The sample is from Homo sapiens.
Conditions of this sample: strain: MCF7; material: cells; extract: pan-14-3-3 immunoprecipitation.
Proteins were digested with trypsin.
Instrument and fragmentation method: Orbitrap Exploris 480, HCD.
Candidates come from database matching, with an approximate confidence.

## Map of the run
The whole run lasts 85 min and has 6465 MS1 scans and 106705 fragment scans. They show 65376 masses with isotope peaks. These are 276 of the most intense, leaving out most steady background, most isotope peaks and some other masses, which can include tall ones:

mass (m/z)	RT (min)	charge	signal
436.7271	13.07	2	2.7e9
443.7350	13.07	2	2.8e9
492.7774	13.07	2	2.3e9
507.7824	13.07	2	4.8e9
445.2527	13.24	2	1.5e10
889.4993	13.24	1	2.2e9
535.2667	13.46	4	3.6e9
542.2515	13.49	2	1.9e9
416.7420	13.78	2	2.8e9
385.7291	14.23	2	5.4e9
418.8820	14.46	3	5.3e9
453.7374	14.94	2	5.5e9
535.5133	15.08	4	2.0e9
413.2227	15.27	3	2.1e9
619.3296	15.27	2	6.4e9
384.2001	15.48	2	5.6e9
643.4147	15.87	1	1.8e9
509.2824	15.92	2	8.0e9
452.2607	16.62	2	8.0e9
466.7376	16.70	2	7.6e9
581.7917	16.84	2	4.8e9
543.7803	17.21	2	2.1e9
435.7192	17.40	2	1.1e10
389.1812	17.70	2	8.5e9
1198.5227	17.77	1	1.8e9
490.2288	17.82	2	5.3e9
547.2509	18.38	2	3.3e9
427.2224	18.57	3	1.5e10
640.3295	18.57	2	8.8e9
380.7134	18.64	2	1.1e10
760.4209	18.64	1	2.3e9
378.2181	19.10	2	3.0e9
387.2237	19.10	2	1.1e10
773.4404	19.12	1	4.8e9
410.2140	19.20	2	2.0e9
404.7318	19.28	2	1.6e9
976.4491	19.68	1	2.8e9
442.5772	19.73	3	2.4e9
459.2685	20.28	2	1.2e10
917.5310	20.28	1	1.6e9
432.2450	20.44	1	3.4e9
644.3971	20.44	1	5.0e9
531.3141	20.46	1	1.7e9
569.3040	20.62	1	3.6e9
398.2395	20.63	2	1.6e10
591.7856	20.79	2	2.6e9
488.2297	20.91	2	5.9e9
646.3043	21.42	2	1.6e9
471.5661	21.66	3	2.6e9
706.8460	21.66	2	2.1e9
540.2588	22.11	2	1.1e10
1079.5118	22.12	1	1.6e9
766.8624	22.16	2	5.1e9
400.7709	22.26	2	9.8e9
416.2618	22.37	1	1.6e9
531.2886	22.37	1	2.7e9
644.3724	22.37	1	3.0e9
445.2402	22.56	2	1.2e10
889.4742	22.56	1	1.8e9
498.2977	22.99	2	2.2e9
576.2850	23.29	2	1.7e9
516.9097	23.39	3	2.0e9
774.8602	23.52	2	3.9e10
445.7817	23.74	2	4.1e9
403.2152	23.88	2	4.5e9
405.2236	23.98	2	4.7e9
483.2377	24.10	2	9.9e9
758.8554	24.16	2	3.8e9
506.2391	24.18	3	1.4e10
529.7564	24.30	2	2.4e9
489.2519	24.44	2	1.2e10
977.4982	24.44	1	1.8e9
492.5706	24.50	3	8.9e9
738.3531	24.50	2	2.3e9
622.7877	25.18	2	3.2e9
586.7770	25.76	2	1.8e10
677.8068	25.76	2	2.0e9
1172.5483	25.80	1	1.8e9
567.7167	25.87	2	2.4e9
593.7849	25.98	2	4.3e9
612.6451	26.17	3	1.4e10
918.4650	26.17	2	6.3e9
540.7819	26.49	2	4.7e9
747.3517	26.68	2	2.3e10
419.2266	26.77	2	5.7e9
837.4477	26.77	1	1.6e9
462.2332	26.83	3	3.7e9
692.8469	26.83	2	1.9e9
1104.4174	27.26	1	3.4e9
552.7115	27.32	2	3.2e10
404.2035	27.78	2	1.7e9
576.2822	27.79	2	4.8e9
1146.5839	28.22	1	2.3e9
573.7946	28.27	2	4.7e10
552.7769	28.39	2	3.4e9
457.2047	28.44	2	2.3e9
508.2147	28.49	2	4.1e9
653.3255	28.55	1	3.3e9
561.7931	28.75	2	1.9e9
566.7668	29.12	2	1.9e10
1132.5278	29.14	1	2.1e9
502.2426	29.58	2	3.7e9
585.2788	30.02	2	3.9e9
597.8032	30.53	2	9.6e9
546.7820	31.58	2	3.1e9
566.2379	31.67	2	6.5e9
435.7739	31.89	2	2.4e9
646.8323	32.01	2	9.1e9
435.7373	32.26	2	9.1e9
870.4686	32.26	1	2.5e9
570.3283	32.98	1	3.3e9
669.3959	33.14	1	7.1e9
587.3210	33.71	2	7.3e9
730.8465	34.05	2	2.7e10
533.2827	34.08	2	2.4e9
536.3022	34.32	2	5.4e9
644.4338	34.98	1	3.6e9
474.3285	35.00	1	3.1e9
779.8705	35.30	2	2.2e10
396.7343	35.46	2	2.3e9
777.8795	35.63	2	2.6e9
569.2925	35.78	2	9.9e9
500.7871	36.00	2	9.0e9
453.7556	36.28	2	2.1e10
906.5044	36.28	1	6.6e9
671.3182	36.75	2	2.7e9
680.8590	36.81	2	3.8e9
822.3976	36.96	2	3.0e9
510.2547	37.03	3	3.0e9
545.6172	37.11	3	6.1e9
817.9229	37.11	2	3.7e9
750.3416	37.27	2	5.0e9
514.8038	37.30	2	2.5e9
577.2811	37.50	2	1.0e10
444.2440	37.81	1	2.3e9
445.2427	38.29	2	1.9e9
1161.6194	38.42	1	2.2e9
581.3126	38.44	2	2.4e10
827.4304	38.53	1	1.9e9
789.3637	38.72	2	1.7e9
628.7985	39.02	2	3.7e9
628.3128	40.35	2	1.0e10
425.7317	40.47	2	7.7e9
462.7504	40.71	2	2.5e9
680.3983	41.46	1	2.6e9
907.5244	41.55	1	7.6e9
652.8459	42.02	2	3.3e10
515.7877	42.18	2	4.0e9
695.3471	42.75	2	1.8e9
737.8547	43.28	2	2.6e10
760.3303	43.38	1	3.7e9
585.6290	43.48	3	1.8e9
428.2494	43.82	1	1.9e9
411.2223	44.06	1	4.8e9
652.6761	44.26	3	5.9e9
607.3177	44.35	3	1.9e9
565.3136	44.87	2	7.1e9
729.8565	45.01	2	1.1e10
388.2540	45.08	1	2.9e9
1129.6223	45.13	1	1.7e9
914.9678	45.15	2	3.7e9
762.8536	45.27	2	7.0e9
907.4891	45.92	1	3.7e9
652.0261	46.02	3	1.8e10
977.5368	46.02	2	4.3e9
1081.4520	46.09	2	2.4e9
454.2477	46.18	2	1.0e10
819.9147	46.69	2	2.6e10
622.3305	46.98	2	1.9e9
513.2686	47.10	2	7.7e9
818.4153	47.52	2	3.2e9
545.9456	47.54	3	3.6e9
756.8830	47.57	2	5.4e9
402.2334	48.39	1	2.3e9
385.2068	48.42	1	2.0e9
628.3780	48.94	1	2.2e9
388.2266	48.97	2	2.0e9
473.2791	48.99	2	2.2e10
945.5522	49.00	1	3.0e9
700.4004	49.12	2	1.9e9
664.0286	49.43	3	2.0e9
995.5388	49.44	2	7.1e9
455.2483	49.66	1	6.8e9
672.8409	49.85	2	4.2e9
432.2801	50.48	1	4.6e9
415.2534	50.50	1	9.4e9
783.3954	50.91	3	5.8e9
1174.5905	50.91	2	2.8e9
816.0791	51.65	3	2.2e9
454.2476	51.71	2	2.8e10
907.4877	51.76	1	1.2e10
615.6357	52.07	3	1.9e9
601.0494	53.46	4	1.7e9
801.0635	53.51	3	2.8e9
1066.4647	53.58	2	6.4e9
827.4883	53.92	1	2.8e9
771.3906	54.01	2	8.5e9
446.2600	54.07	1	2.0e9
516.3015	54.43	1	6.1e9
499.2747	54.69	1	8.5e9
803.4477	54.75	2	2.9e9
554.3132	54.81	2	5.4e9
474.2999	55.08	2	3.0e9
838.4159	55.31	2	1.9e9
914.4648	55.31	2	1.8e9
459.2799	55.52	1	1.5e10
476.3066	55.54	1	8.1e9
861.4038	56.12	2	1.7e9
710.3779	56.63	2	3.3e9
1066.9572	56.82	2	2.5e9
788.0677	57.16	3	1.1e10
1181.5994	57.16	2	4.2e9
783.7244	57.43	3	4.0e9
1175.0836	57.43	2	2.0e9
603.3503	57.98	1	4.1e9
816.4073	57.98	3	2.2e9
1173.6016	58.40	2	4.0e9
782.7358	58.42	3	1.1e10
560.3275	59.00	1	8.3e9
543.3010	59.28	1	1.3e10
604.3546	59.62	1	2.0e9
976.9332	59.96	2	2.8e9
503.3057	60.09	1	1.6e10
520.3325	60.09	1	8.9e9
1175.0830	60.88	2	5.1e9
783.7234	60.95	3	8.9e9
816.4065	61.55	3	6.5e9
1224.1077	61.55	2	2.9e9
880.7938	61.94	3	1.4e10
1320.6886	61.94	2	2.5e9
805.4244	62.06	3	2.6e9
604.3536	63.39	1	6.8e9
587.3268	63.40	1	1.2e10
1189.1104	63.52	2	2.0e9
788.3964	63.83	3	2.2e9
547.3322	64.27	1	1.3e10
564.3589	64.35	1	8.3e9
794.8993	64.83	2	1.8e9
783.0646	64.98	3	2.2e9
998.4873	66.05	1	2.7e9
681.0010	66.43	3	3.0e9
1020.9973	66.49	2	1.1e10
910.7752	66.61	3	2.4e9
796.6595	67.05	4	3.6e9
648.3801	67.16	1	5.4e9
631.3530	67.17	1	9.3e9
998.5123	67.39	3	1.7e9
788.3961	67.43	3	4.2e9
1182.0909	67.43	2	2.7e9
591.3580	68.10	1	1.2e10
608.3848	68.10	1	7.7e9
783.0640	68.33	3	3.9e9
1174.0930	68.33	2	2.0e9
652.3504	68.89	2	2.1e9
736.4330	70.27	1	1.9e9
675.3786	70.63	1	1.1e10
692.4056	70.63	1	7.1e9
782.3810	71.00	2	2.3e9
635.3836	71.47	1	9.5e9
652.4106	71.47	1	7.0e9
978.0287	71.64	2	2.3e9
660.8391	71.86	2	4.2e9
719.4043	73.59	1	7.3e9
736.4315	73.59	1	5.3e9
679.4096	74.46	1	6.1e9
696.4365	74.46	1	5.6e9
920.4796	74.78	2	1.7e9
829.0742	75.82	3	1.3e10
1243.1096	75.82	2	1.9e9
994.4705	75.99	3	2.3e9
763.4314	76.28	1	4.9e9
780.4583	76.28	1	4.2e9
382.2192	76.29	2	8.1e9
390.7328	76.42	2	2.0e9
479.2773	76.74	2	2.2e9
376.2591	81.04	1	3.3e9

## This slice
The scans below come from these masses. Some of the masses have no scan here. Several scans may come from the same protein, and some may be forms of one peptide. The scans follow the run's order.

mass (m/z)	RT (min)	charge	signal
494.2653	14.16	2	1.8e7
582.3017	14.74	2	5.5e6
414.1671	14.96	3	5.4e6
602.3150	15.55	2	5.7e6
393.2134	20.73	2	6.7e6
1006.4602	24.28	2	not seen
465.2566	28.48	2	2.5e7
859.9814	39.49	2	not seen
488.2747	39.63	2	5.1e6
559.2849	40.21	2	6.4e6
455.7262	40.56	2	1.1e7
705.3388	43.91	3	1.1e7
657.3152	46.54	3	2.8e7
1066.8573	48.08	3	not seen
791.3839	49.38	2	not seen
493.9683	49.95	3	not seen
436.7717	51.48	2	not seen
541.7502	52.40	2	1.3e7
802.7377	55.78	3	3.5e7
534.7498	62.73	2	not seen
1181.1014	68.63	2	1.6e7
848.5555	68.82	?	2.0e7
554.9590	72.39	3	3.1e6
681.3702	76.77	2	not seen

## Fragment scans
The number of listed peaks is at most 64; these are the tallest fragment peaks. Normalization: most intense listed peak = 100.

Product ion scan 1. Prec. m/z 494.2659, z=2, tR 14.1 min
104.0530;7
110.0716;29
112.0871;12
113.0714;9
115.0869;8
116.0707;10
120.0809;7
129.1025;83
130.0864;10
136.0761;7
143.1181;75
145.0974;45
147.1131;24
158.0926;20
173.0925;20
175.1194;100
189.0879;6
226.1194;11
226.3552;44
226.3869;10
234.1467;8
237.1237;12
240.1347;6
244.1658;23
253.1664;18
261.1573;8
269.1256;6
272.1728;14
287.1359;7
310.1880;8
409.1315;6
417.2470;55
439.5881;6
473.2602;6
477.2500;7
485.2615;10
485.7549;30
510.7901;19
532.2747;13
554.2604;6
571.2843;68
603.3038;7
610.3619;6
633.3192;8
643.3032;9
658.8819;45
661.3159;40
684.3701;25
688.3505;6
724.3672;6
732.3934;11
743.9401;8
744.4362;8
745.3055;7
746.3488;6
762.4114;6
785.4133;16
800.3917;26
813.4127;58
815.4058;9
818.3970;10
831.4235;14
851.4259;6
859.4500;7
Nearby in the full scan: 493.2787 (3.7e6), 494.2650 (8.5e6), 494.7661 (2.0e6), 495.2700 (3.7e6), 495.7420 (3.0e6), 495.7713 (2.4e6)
Fragment matches:
* 175.1194 = y1
* 417.2470 = y3
* 532.2747 = y4
* 831.4235 = y7
* 571.2843 = b5
* 684.3701 = b6
* 813.4127 = b7
* 158.0926 = y1-NH3
* 287.1359 = y2-NH3
* 554.2604 = b5-NH3
* 785.4133 = a7
* 485.2615 = precursor-H2O(2+)
* 485.7549 = precursor-NH3(2+)
* 112.0871 = immonium R-NH3
First choice: RAEVDLER [80%]; alternatively something unlisted [20%]
Protein: GMP reductase 1 (GMPR, P36959) (or a close relative), if the peptide is right

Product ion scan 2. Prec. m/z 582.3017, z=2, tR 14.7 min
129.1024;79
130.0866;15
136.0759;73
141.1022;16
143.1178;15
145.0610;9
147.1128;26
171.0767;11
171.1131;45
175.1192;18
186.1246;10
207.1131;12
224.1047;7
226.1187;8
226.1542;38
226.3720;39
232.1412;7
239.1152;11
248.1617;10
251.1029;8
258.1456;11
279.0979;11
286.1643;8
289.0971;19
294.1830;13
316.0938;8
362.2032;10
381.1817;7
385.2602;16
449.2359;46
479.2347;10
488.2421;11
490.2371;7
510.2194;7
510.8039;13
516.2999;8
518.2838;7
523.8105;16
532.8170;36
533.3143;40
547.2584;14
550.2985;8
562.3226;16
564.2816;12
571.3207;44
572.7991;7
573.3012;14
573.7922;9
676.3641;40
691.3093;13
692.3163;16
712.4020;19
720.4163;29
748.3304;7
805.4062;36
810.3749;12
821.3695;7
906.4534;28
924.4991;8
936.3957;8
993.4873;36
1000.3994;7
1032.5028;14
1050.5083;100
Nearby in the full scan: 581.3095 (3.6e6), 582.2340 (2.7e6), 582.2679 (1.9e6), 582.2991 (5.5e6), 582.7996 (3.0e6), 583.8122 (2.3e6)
Fragment matches:
* 147.1128 = y1
* 248.1617 = y2
* 362.2032 = y3
* 449.2359 = y4
* 562.3226 = y5
* 676.3641 = y6
* 805.4062 = y7
* 906.4534 = y8
* 993.4873 = y9
* 1050.5083 = y10
* 171.1131 = b2
* 258.1456 = b3
* 129.1024 = y1-H2O
* 130.0866 = y1-NH3
* 1032.5028 = y10-H2O
* 143.1178 = a2
* 573.7922 = precursor-NH3(2+)
First choice: IGSTENISNTK [99%]
Protein: E3 ubiquitin-protein ligase RBBP6 (RBBP6, Q7Z6E9)

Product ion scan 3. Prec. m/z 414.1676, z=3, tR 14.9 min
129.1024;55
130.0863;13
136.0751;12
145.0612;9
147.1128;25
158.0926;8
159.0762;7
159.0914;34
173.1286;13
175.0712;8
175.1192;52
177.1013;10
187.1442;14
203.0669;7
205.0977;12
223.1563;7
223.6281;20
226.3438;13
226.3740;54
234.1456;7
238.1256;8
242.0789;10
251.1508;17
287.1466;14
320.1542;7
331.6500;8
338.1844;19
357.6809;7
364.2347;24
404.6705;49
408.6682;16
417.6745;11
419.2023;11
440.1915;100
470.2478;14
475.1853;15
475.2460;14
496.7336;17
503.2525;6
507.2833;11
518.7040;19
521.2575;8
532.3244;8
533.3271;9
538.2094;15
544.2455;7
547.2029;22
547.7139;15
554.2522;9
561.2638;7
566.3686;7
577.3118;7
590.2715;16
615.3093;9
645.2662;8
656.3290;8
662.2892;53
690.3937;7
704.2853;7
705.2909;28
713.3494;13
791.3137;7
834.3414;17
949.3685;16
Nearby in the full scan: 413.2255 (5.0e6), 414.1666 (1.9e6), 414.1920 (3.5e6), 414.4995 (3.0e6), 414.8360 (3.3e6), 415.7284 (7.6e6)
Fragment matches:
* 175.1192 = y1
* 338.1844 = y2
* 475.2460 = y3
* 238.1256 = y3(2+)
* 590.2715 = y4
* 705.2909 = y5
* 834.3414 = y6
* 417.6745 = y6(2+)
* 949.3685 = y7
* 475.1853 = y7(2+)
* 518.7040 = y8(2+)
* 205.0977 = b2
* 158.0926 = y1-NH3
* 408.6682 = y6-H2O(2+)
* 538.2094 = y9-H2O(2+)
* 177.1013 = a2
* 136.0751 = immonium Y
First choice: FGSDEDDHYR [99%]
Protein: Probable E3 ubiquitin-protein ligase HECTD4 (HECTD4, Q9Y4D8)

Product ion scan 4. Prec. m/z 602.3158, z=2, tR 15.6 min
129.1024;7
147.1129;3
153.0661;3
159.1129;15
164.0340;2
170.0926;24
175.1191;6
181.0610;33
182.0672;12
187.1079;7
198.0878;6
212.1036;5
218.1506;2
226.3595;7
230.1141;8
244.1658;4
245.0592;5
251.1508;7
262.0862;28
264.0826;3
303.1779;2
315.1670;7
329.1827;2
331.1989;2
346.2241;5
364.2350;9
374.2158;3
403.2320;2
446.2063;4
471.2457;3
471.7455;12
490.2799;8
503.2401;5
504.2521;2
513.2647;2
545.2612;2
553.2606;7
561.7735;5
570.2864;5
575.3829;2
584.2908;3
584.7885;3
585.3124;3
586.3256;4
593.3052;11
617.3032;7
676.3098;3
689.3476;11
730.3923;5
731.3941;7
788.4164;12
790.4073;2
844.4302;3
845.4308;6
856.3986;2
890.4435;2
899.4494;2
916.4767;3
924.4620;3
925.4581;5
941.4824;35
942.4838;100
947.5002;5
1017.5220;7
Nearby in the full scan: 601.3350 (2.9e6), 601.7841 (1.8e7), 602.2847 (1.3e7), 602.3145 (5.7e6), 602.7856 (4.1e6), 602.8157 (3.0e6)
Fragment matches:
* 147.1129 = y1
* 244.1658 = y2
* 331.1989 = y3
* 689.3476 = y6
* 788.4164 = y7
* 916.4767 = y8
* 1017.5220 = y9
* 187.1079 = b2
* 129.1024 = y1-H2O
* 570.2864 = y5-H2O
* 899.4494 = y8-NH3
* 856.3986 = b8-NH3
* 159.1129 = a2
* 593.3052 = precursor-H2O(2+)
First choice: SVTQVTEQSPK [95%]
Protein: Zinc finger protein 638 (ZNF638, Q14966)

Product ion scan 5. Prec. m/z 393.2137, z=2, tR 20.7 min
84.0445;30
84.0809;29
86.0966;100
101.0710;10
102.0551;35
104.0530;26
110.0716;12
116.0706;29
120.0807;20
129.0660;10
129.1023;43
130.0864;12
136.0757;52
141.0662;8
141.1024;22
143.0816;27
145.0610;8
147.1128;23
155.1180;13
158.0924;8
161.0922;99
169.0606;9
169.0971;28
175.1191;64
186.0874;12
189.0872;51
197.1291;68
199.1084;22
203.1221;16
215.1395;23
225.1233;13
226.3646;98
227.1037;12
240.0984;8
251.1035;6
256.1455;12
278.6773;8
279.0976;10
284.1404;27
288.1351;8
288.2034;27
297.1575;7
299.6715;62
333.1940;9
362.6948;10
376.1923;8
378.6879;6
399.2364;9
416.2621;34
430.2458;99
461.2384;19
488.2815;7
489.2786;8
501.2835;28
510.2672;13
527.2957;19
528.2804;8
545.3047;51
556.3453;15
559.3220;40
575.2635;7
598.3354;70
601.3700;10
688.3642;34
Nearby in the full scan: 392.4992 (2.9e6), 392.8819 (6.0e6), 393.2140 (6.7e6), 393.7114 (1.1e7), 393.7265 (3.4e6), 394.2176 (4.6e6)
Fragment matches:
* 175.1191 = y1
* 559.3220 = y5
* 688.3642 = y6
* 227.1037 = b2
* 158.0924 = y1-NH3
* 199.1084 = a2
* 84.0445 = immonium E-H2O
* 86.0966 = immonium L/I
* 102.0551 = immonium E
First choice: PEPSLSR [45%]; alternatively PEVGDLR [15%]; alternatively something unlisted [40%]

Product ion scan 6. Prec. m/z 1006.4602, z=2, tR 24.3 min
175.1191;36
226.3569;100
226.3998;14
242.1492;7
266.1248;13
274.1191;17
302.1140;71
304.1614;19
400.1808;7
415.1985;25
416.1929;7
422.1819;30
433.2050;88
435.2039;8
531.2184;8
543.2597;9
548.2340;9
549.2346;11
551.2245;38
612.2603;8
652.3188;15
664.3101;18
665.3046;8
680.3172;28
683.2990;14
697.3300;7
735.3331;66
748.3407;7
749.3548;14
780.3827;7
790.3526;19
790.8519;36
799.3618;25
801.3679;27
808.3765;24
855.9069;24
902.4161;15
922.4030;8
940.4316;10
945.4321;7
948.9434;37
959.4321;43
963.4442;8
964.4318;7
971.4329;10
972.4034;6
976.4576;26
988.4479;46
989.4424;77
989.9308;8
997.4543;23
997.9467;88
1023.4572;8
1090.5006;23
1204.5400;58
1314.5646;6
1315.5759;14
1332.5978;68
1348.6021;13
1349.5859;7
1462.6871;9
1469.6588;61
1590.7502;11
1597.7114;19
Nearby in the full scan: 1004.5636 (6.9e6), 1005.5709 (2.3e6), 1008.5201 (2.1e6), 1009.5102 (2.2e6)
Fragment matches:
* 175.1191 = y1
* 422.1819 = y3
* 551.2245 = y4
* 664.3101 = y5
* 801.3679 = y6
* 902.4161 = y7
* 989.4424 = y8
* 1090.5006 = y9
* 1204.5400 = y10
* 1332.5978 = y11
* 1469.6588 = y12
* 735.3331 = y12(2+)
* 1597.7114 = y13
* 799.3618 = y13(2+)
* 855.9069 = y14(2+)
* 948.9434 = y15(2+)
* 302.1140 = b2
* 415.1985 = b3
* 543.2597 = b4
* 680.3172 = b5
* 808.3765 = b6
* 1023.4572 = b8
* 1348.6021 = b11
* 971.4329 = y8-H2O
* 1315.5759 = y11-NH3
* 790.8519 = y13-NH3(2+)
* 940.4316 = y15-NH3(2+)
* 274.1191 = a2
* 652.3188 = a5
* 780.3827 = a6
* 997.4543 = precursor-H2O(2+)
* 997.9467 = precursor-NH3(2+)
* 242.1492 = internal IQ
* 266.1248 = internal QH
First choice: DWIQHQNTSTHIESC(cam)R [99%]
Protein: Zinc finger protein 638 (ZNF638, Q14966)

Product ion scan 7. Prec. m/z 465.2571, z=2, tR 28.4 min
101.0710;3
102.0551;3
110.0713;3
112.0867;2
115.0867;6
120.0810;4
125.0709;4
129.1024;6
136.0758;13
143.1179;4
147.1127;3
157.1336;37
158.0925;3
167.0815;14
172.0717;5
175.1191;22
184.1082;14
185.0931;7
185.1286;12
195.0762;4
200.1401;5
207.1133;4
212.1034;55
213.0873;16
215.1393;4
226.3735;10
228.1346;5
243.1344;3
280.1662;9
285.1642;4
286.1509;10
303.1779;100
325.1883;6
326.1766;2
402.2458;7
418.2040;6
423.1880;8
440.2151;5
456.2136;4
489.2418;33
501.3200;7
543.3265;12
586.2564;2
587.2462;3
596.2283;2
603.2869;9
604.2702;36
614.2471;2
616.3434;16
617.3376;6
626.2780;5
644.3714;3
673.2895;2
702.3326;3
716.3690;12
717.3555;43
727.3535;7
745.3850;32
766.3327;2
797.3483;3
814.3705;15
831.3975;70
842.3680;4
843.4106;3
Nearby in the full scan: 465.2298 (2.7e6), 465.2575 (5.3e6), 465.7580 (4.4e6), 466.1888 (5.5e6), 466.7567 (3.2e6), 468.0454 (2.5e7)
Fragment matches:
* 175.1191 = y1
* 303.1779 = y2
* 402.2458 = y3
* 501.3200 = y4
* 616.3434 = y5
* 745.3850 = y6
* 185.1286 = b2
* 158.0925 = y1-NH3
* 286.1509 = y2-NH3
* 157.1336 = a2
* 101.0710 = immonium Q
* 102.0551 = immonium E
* 112.0867 = immonium R-NH3
First choice: ALEDVVQR [99%]
Protein: Zinc finger protein 638 (ZNF638, Q14966)

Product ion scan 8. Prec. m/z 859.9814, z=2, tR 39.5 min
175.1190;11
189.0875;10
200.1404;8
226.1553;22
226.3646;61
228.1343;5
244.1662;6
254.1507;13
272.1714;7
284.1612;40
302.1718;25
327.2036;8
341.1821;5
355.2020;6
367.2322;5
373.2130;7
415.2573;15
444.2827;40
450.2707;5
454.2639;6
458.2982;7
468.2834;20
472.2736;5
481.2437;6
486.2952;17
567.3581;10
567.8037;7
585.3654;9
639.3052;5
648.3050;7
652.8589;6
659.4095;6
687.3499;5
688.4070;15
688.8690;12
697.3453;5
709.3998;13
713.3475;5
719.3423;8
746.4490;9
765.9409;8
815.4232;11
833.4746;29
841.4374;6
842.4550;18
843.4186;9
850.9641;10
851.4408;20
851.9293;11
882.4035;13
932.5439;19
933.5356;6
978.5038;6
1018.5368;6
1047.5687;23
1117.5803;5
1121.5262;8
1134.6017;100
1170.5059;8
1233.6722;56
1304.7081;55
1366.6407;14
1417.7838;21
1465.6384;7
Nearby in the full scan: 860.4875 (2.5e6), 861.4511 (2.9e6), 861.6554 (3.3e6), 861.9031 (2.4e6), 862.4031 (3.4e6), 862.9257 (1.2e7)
Fragment matches:
* 444.2827 = y4
* 659.4095 = y6
* 746.4490 = y7
* 833.4746 = y8
* 932.5439 = y9
* 1047.5687 = y10
* 1134.6017 = y11
* 567.8037 = y11(2+)
* 1233.6722 = y12
* 1304.7081 = y13
* 652.8589 = y13(2+)
* 1417.7838 = y14
* 709.3998 = y14(2+)
* 765.9409 = y15(2+)
* 189.0875 = b2
* 302.1718 = b3
* 415.2573 = b4
* 486.2952 = b5
* 585.3654 = b6
* 1117.5803 = y11-NH3
* 284.1612 = b3-H2O
* 468.2834 = b5-H2O
* 458.2982 = a5
* 226.1553 = internal KP
First choice: TSILAVSDVSSSKPSIK [99%]
Protein: Zinc finger protein 638 (ZNF638, Q14966)

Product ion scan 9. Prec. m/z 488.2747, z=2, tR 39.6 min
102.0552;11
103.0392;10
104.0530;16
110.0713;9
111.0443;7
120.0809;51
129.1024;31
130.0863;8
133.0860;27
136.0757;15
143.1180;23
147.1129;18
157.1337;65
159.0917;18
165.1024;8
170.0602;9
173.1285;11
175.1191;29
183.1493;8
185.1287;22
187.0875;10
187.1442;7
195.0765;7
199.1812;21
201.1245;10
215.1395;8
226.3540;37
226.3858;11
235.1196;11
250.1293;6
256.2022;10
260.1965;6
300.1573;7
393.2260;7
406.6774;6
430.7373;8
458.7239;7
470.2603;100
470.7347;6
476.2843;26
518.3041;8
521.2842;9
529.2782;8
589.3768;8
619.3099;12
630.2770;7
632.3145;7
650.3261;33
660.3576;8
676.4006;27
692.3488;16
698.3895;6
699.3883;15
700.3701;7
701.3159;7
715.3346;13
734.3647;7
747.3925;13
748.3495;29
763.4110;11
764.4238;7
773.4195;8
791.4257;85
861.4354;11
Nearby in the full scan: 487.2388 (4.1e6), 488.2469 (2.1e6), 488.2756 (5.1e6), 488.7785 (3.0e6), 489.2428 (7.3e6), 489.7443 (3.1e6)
Fragment matches:
* 175.1191 = y1
* 476.2843 = y4
* 676.4006 = y6
* 791.4257 = y7
* 185.1287 = b2
* 300.1573 = b3
* 773.4195 = y7-H2O
* 157.1337 = a2
First choice: ALDSITSIR [90%]
Protein: Protein mono-ADP-ribosyltransferase PARP8 (PARP8, Q8N3A8)

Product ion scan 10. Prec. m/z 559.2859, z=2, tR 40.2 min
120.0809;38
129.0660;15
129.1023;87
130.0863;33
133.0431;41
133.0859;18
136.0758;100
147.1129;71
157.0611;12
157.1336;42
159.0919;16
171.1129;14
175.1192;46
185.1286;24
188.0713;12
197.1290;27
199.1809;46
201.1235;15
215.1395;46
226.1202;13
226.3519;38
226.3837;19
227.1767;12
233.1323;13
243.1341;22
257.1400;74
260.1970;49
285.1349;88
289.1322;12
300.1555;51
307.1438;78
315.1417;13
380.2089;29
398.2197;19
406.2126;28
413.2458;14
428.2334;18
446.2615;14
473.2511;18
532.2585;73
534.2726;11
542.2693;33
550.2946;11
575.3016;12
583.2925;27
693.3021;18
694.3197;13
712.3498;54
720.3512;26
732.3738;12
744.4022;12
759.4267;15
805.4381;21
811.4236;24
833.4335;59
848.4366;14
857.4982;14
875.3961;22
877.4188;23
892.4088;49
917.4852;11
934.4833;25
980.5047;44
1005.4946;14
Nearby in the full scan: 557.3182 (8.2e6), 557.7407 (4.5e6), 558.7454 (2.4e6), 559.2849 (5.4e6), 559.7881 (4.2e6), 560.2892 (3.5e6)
Fragment matches:
* 147.1129 = y1
* 307.1438 = y2
* 406.2126 = y3
* 534.2726 = y4
* 720.3512 = y5
* 833.4335 = y6
* 980.5047 = y7
* 285.1349 = b2
* 398.2197 = b3
* 811.4236 = b6
* 129.1023 = y1-H2O
* 130.0863 = y1-NH3
* 289.1322 = y2-H2O
* 380.2089 = b3-H2O
* 257.1400 = a2
* 575.3016 = internal FLWQ
* 120.0809 = immonium F
* 133.0431 = immonium C(cam)
* 159.0919 = immonium W
First choice: HFLWQVC(cam)K [99%]
Protein: Probable E3 ubiquitin-protein ligase HECTD4 (HECTD4, Q9Y4D8)

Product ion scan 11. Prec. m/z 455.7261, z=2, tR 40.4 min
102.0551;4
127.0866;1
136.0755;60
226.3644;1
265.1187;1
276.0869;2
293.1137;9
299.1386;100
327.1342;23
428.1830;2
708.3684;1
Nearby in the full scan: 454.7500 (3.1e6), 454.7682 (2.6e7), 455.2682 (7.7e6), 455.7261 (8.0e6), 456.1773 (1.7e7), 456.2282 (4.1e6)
Fragment matches:
* 708.3684 = y6
First choice: AMFTN(deam)GLR [45%]; alternatively something unlisted [55%]
Protein: Kelch-like ECH-associated protein 1 (KEAP1, Q14145), if the peptide is right

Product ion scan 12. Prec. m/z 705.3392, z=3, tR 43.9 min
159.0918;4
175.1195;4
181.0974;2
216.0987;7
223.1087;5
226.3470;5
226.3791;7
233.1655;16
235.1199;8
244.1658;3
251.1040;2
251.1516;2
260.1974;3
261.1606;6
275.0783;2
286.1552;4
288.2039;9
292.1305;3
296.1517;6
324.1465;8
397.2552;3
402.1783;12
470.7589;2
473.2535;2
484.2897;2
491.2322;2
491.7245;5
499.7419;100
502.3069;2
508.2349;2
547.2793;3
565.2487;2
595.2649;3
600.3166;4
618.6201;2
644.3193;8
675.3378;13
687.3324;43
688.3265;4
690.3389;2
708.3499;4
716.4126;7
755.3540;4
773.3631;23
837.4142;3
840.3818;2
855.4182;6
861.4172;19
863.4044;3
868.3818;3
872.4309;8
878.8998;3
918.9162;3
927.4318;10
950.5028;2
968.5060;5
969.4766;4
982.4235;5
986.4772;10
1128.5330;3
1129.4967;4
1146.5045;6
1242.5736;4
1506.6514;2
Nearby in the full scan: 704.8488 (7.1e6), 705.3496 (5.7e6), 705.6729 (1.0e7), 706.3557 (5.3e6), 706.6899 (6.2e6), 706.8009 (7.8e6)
Fragment matches:
* 260.1974 = y2
* 397.2552 = y3
* 484.2897 = y4
* 644.3193 = y5
* 773.3631 = y6
* 872.4309 = y7
* 986.4772 = y8
* 1146.5045 = y9
* 1506.6514 = y12
* 878.8998 = y14(2+)
* 927.4318 = y15(2+)
* 618.6201 = y15(3+)
* 261.1606 = b2
* 855.4182 = b7
* 968.5060 = b8
* 1128.5330 = b9
* 1242.5736 = b10
* 755.3540 = y6-H2O
* 565.2487 = y9-NH3(2+)
* 837.4142 = b7-H2O
* 950.5028 = b8-H2O
* 233.1655 = a2
* 508.2349 = internal PHLC(cam)
* 595.2649 = internal PHLC(cam)S
* 708.3499 = internal PHLC(cam)SL
First choice: IFPHLC(cam)SLC(cam)NVEC(cam)SHLK [99%]
Protein: Zinc finger protein 638 (ZNF638, Q14966)

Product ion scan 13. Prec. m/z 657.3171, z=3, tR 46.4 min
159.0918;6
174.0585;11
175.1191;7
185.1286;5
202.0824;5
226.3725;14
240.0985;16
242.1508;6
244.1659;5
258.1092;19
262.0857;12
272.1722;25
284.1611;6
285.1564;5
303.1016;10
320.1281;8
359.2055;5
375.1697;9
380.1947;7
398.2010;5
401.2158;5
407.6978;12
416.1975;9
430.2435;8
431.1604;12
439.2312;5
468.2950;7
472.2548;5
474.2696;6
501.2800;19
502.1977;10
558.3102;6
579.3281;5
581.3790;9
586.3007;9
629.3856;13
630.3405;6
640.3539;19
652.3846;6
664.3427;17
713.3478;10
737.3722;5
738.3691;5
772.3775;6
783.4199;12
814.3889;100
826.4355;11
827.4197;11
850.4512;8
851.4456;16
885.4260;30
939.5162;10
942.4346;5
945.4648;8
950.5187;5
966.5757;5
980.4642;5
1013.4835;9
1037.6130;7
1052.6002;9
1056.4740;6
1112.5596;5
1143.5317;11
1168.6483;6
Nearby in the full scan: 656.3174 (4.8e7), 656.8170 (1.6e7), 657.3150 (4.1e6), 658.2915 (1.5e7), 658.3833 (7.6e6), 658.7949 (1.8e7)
Fragment matches:
* 175.1191 = y1
* 272.1722 = y2
* 359.2055 = y3
* 430.2435 = y4
* 501.2800 = y5
* 664.3427 = y6
* 942.4346 = y8
* 1056.4740 = y9
* 468.2950 = b4
* 652.3846 = b6
* 783.4199 = b7
* 1143.5317 = b10
First choice: RLPTPSMMNDYYAASPR [99%]
Protein: Zinc finger protein 638 (ZNF638, Q14966)

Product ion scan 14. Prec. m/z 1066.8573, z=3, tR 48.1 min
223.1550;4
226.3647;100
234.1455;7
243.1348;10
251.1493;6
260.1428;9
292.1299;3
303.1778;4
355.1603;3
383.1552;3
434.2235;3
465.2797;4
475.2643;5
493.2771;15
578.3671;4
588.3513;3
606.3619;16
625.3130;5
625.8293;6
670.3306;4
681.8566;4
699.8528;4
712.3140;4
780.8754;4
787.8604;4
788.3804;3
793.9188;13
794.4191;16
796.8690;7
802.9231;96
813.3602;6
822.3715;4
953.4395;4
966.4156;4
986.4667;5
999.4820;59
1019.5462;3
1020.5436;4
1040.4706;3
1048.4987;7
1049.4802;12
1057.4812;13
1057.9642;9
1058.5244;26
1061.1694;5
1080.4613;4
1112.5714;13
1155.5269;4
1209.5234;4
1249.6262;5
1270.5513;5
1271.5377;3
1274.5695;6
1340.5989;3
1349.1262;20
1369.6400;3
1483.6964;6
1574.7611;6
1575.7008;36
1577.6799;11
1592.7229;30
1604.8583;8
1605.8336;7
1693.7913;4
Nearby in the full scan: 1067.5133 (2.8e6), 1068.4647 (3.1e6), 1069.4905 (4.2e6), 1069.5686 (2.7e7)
Fragment matches: none made
First choice: no peptide assigned

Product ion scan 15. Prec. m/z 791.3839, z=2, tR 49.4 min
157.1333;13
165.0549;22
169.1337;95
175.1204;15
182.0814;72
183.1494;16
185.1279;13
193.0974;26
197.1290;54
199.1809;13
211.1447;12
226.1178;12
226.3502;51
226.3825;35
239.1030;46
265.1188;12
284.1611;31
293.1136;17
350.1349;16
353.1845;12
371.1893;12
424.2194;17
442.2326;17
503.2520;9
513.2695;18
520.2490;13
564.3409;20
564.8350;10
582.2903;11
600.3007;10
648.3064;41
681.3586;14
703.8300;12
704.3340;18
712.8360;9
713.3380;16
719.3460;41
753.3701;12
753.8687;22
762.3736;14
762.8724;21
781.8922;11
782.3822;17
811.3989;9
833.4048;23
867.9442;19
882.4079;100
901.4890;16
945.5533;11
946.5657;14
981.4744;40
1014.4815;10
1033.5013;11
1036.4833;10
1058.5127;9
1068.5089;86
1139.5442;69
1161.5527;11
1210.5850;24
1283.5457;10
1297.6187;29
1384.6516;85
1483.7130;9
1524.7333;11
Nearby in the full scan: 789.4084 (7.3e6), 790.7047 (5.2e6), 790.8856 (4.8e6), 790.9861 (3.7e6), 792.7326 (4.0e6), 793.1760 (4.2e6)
Fragment matches:
* 175.1204 = y1
* 520.2490 = y6
* 648.3064 = y8
* 719.3460 = y9
* 882.4079 = y10
* 981.4744 = y11
* 1068.5089 = y12
* 1139.5442 = y13
* 1210.5850 = y14
* 1297.6187 = y15
* 1384.6516 = y16
* 1483.7130 = y17
* 197.1290 = b2
* 284.1611 = b3
* 371.1893 = b4
* 442.2326 = b5
* 513.2695 = b6
* 600.3007 = b7
* 353.1845 = b4-H2O
* 424.2194 = b5-H2O
* 582.2903 = b7-H2O
* 681.3586 = b8-H2O
* 169.1337 = a2
* 781.8922 = precursor-H2O(2+)
* 782.3822 = precursor-NH3(2+)
First choice: PVSSAASVYAGAGGSGSR isolated at M+1 [90%]
Protein: Keratin, type I cytoskeletal 18 (KRT18, P05783) (or a close relative)

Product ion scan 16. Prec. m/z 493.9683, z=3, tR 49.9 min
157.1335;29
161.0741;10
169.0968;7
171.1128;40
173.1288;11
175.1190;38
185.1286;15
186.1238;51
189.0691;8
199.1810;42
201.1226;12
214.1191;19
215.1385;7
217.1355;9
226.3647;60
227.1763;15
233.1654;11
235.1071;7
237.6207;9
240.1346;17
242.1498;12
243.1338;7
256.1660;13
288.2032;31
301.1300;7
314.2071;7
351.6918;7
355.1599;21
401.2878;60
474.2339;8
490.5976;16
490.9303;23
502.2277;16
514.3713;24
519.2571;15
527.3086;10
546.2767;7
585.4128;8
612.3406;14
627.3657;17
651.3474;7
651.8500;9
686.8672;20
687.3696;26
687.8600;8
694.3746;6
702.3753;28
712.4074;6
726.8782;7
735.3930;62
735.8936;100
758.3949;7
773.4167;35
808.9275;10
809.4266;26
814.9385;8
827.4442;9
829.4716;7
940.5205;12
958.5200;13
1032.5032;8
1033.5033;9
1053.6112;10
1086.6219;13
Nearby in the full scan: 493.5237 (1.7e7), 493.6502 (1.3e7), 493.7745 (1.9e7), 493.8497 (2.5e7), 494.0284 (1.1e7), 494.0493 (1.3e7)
Fragment matches:
* 712.4074 = y6
* 827.4442 = y7
* 940.5205 = y8
* 1053.6112 = y9
* 527.3086 = y9(2+)
* 627.3657 = y11(2+)
* 227.1763 = b2
* 314.2071 = b3
* 809.4266 = y7-H2O
* 199.1810 = a2
First choice: LLSLLLDQRPSPK [90%]
Protein: Probable E3 ubiquitin-protein ligase HECTD4 (HECTD4, Q9Y4D8)
Another precursor seems to contribute: EKDFQGMLEYHKEDEALLIR, 5+, precursor 493.65. Ions: y1 175.1190, y2 288.2032, y3 401.2878, y4 514.3713, y5 585.4128, y8 958.5200, y9 1086.6219

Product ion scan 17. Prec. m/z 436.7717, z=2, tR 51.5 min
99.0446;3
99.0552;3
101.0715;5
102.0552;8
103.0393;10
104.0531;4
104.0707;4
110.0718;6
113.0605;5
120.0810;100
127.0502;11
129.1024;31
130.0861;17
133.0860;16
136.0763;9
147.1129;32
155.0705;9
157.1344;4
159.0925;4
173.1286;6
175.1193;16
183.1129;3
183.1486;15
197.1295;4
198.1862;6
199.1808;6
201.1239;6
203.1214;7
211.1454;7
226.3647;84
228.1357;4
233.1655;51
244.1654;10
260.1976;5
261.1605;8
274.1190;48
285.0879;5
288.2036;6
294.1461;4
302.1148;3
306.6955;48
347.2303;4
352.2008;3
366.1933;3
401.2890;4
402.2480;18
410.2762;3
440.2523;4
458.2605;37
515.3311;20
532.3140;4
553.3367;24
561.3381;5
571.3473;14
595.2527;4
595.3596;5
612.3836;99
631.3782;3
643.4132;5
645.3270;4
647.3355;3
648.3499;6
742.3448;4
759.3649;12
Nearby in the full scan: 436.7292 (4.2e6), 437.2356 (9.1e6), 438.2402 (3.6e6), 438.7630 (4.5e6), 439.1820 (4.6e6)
Fragment matches:
* 175.1193 = y1
* 288.2036 = y2
* 402.2480 = y3
* 515.3311 = y4
* 612.3836 = y5
* 306.6955 = y5(2+)
* 261.1605 = b2
* 595.3596 = y5-NH3
* 233.1655 = a2
* 183.1486 = internal LP-CO
* 211.1454 = internal LP
* 228.1357 = internal LN
* 120.0810 = immonium F
First choice: FLPLNIR [75%]; alternatively something unlisted [25%]
Protein: E3 ubiquitin-protein ligase RBBP6 (RBBP6, Q7Z6E9), if the peptide is right

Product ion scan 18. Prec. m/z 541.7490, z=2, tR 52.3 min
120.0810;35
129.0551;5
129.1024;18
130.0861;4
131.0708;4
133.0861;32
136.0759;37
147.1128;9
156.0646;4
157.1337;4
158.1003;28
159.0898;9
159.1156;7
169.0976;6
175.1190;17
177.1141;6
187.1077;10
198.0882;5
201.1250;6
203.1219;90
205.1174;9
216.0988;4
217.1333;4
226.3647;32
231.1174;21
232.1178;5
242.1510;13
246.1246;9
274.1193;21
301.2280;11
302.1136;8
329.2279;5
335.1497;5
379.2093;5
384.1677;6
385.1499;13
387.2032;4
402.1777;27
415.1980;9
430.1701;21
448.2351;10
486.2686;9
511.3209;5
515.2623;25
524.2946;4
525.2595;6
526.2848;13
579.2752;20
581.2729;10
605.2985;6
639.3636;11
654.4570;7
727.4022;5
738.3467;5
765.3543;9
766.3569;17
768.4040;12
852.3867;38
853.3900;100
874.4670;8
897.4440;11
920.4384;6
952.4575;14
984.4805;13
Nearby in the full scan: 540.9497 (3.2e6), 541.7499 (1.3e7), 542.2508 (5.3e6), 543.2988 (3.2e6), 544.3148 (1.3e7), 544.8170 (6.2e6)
Fragment matches:
* 175.1190 = y1
* 335.1497 = y2
* 448.2351 = y3
* 579.2752 = y4
* 765.3543 = y5
* 852.3867 = y6
* 231.1174 = b2
* 203.1219 = a2
* 159.0898 = immonium W
First choice: MVSWMIC(cam)R [99%]
Protein: Receptor expression-enhancing protein 4 (REEP4, Q9H6H4)

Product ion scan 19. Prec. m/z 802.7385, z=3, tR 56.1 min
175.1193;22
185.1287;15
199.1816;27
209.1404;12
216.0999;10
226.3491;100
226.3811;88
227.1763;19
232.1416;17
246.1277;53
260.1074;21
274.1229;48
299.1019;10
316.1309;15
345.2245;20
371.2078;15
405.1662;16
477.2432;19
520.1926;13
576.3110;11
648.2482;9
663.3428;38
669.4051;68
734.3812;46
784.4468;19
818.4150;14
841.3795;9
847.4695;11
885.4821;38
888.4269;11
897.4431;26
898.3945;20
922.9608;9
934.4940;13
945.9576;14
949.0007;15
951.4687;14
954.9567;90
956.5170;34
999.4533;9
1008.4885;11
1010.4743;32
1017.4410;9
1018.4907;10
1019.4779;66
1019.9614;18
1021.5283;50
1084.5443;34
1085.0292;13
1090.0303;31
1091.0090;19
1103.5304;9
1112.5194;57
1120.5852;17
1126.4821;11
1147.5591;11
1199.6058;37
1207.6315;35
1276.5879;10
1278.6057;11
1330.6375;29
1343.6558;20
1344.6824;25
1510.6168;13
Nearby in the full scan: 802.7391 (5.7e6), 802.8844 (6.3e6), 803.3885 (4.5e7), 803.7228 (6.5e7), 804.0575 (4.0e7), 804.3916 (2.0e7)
Fragment matches:
* 175.1193 = y1
* 818.4150 = y6
* 1018.4907 = y8
* 1147.5591 = y9
* 1276.5879 = y10
* 922.9608 = y15(2+)
* 951.4687 = y16(2+)
* 1008.4885 = y17(2+)
* 1090.0303 = y18(2+)
* 227.1763 = b2
* 199.1816 = a2
First choice: ILYNGPEITKEEEAC(cam)QELLR isolated at M+1 [90%]
Protein: Probable E3 ubiquitin-protein ligase HECTD4 (HECTD4, Q9Y4D8)

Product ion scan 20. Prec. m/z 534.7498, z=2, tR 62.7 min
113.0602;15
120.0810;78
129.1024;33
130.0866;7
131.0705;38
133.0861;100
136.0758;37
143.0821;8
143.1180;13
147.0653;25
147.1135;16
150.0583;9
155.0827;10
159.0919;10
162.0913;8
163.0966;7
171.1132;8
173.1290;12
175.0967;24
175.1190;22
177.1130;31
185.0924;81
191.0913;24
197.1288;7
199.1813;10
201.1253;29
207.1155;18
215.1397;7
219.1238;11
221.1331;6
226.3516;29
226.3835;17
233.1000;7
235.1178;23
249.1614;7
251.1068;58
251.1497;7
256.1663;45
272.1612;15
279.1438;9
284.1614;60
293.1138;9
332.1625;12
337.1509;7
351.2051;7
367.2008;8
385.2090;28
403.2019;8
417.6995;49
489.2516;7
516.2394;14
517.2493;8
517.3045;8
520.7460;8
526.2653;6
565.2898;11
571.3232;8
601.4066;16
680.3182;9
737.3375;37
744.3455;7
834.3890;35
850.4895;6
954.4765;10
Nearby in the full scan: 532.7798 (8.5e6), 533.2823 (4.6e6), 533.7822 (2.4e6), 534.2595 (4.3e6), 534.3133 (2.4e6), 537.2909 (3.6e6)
Fragment matches:
* 175.1190 = y1
* 565.2898 = y4
* 680.3182 = y5
* 737.3375 = y6
* 834.3890 = y7
* 417.6995 = y7(2+)
* 332.1625 = b3
* 207.1155 = a2
* 120.0810 = immonium F
* 159.0919 = immonium W
First choice: FSPGDFWGR [99%]
Protein: Ribosomal protein S6 kinase beta-1 (RPS6KB1, P23443)

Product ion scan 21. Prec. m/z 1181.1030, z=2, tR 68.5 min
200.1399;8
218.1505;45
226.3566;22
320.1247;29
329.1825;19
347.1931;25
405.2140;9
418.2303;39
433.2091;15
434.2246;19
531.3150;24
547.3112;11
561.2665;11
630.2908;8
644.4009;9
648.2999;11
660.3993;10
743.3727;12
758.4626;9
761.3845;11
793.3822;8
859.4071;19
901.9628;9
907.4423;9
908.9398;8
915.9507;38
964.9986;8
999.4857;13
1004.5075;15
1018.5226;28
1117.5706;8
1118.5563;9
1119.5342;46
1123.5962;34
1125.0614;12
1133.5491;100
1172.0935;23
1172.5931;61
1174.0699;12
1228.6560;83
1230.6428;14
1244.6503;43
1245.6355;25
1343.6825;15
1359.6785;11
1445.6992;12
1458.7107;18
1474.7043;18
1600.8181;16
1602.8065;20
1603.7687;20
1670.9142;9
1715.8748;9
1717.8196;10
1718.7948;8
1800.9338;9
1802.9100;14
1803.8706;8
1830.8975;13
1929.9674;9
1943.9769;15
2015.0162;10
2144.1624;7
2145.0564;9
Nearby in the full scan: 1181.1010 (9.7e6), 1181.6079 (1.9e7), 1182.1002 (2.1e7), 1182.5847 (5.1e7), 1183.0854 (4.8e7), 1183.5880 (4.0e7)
Fragment matches:
* 218.1505 = y2
* 347.1931 = y3
* 418.2303 = y4
* 531.3150 = y5
* 644.4009 = y6
* 200.1399 = b2
* 1717.8196 = b15
* 859.4071 = b15(2+)
* 1830.8975 = b16
* 915.9507 = b16(2+)
* 1943.9769 = b17
* 2015.0162 = b18
* 329.1825 = y3-H2O
* 1603.7687 = y14-H2O
* 1718.7948 = y15-H2O
* 2145.0564 = y19-NH3
* 907.4423 = b16-NH3(2+)
* 999.4857 = b18-NH3(2+)
* 1172.0935 = precursor-H2O(2+)
* 1172.5931 = precursor-NH3(2+)
First choice: AKPKEADESLN(deam)FEEQILAEAK [10%]; alternatively AKPKEADESLN(deam)FEEQILEAAK [10%]; alternatively AKPKEADESLNFEEQ(deam)ILEAAK [5%]; alternatively something unlisted [75%]

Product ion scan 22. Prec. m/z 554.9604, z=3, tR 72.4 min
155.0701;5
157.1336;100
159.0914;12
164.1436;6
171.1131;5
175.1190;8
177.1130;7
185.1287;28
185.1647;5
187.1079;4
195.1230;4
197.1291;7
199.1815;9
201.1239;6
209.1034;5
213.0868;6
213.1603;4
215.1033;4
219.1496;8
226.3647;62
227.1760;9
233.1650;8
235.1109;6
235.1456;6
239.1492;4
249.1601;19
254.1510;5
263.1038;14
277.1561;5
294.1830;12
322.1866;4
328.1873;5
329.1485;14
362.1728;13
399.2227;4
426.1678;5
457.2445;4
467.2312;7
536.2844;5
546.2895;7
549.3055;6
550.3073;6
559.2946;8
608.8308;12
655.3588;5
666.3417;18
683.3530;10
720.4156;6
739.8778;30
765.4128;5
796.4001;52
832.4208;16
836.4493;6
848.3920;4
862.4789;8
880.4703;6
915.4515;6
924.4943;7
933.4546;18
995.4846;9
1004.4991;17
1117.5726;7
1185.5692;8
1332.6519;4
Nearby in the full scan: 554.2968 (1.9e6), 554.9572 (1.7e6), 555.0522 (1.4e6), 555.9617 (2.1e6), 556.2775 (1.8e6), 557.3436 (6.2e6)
Fragment matches:
* 294.1830 = y2
* 457.2445 = y3
* 796.4001 = y6
* 933.4546 = y7
* 467.2312 = y7(2+)
* 1004.4991 = y8
* 1117.5726 = y9
* 559.2946 = y9(2+)
* 608.8308 = y10(2+)
* 666.3417 = y11(2+)
* 739.8778 = y12(2+)
* 185.1287 = b2
* 546.2895 = b5
* 277.1561 = y2-NH3
* 157.1336 = a2
* 185.1647 = internal VL-CO
* 187.1079 = internal DV-CO
* 209.1034 = internal AH
* 213.1603 = internal VL
* 215.1033 = internal DV
* 263.1038 = internal FD
* 322.1866 = internal LAH
* 328.1873 = internal DVL
* 362.1728 = internal FDV
* 399.2227 = internal DVLA
First choice: ALFDVLAHPQNYFK [99%]
Protein: Signal peptide, CUB and EGF-like domain-containing protein 1 (SCUBE1, Q8IWY4) (or a close relative)

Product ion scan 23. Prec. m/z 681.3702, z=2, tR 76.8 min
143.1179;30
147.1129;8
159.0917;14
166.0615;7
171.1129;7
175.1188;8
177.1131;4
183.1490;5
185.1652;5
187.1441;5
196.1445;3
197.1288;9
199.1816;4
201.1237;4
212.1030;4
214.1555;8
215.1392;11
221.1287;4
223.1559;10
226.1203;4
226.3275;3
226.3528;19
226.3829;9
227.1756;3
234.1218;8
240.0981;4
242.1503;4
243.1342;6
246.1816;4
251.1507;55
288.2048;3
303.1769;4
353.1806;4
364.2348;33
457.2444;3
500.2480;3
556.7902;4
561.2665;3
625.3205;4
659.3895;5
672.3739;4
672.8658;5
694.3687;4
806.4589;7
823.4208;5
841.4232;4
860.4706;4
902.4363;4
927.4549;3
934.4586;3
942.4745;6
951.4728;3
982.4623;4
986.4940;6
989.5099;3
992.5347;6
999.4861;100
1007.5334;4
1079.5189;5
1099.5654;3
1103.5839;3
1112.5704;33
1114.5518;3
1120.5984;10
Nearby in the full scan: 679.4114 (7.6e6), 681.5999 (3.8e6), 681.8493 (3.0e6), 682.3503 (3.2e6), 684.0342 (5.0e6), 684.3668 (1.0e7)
Fragment matches:
* 147.1129 = y1
* 246.1816 = y2
* 659.3895 = y5
* 806.4589 = y6
* 992.5347 = y7
* 1120.5984 = y8
* 242.1503 = b2
* 353.1806 = b3-NH3
* 999.4861 = b7-H2O
* 214.1555 = a2
* 672.3739 = precursor-H2O(2+)
* 672.8658 = precursor-NH3(2+)
* 159.0917 = immonium W
First choice: QIQWFWQVVK [99%]
Protein: NEDD4-like E3 ubiquitin-protein ligase WWP2 (WWP2, O00308)

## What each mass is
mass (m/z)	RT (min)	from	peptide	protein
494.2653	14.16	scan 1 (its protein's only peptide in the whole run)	RAEVDLER (uncertain)	GMPR (or a close relative), if the peptide is right (rests on one peptide)
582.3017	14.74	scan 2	IGSTENISNTK	RBBP6
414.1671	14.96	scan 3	FGSDEDDHYR	HECTD4
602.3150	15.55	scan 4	SVTQVTEQSPK	ZNF638
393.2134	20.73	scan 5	PEPSLSR (only a guess)	-
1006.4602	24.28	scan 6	DWIQHQNTSTHIESC(cam)R	ZNF638
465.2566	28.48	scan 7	ALEDVVQR	ZNF638
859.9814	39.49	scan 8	TSILAVSDVSSSKPSIK	ZNF638
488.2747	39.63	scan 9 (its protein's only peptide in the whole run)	ALDSITSIR	PARP8 (rests on one peptide)
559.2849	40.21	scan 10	HFLWQVC(cam)K	HECTD4
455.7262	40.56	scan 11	AMFTN(deam)GLR (only a guess)	KEAP1, if the peptide is right
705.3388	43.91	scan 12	IFPHLC(cam)SLC(cam)NVEC(cam)SHLK	ZNF638
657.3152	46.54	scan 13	RLPTPSMMNDYYAASPR	ZNF638
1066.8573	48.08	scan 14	unknown	-
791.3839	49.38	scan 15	PVSSAASVYAGAGGSGSR isolated at M+1	KRT18 (or a close relative)
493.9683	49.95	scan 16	LLSLLLDQRPSPK	HECTD4
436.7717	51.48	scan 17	FLPLNIR (uncertain)	RBBP6, if the peptide is right
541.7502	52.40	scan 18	MVSWMIC(cam)R	REEP4
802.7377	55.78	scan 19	ILYNGPEITKEEEAC(cam)QELLR isolated at M+1	HECTD4
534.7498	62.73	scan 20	FSPGDFWGR	RPS6KB1
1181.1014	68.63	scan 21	AKPKEADESLN(deam)FEEQILAEAK (only a guess)	-
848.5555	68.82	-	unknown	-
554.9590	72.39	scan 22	ALFDVLAHPQNYFK	SCUBE1 (or a close relative)
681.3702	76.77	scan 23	QIQWFWQVVK	WWP2

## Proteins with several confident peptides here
- Scans 3, 10, 16 and 19: 4 peptides of Probable E3 ubiquitin-protein ligase HECTD4 (HECTD4, Q9Y4D8). These scans cover residues 392-401, 792-811, 1410-1422 and 3653-3660 of its 3996 residues.
- Scans 4, 6, 7, 8, 12 and 13: 6 peptides of Zinc finger protein 638 (ZNF638, Q14966). These scans cover residues 120-130, 406-455, 577-584 and 1379-1395 of its 1978 residues.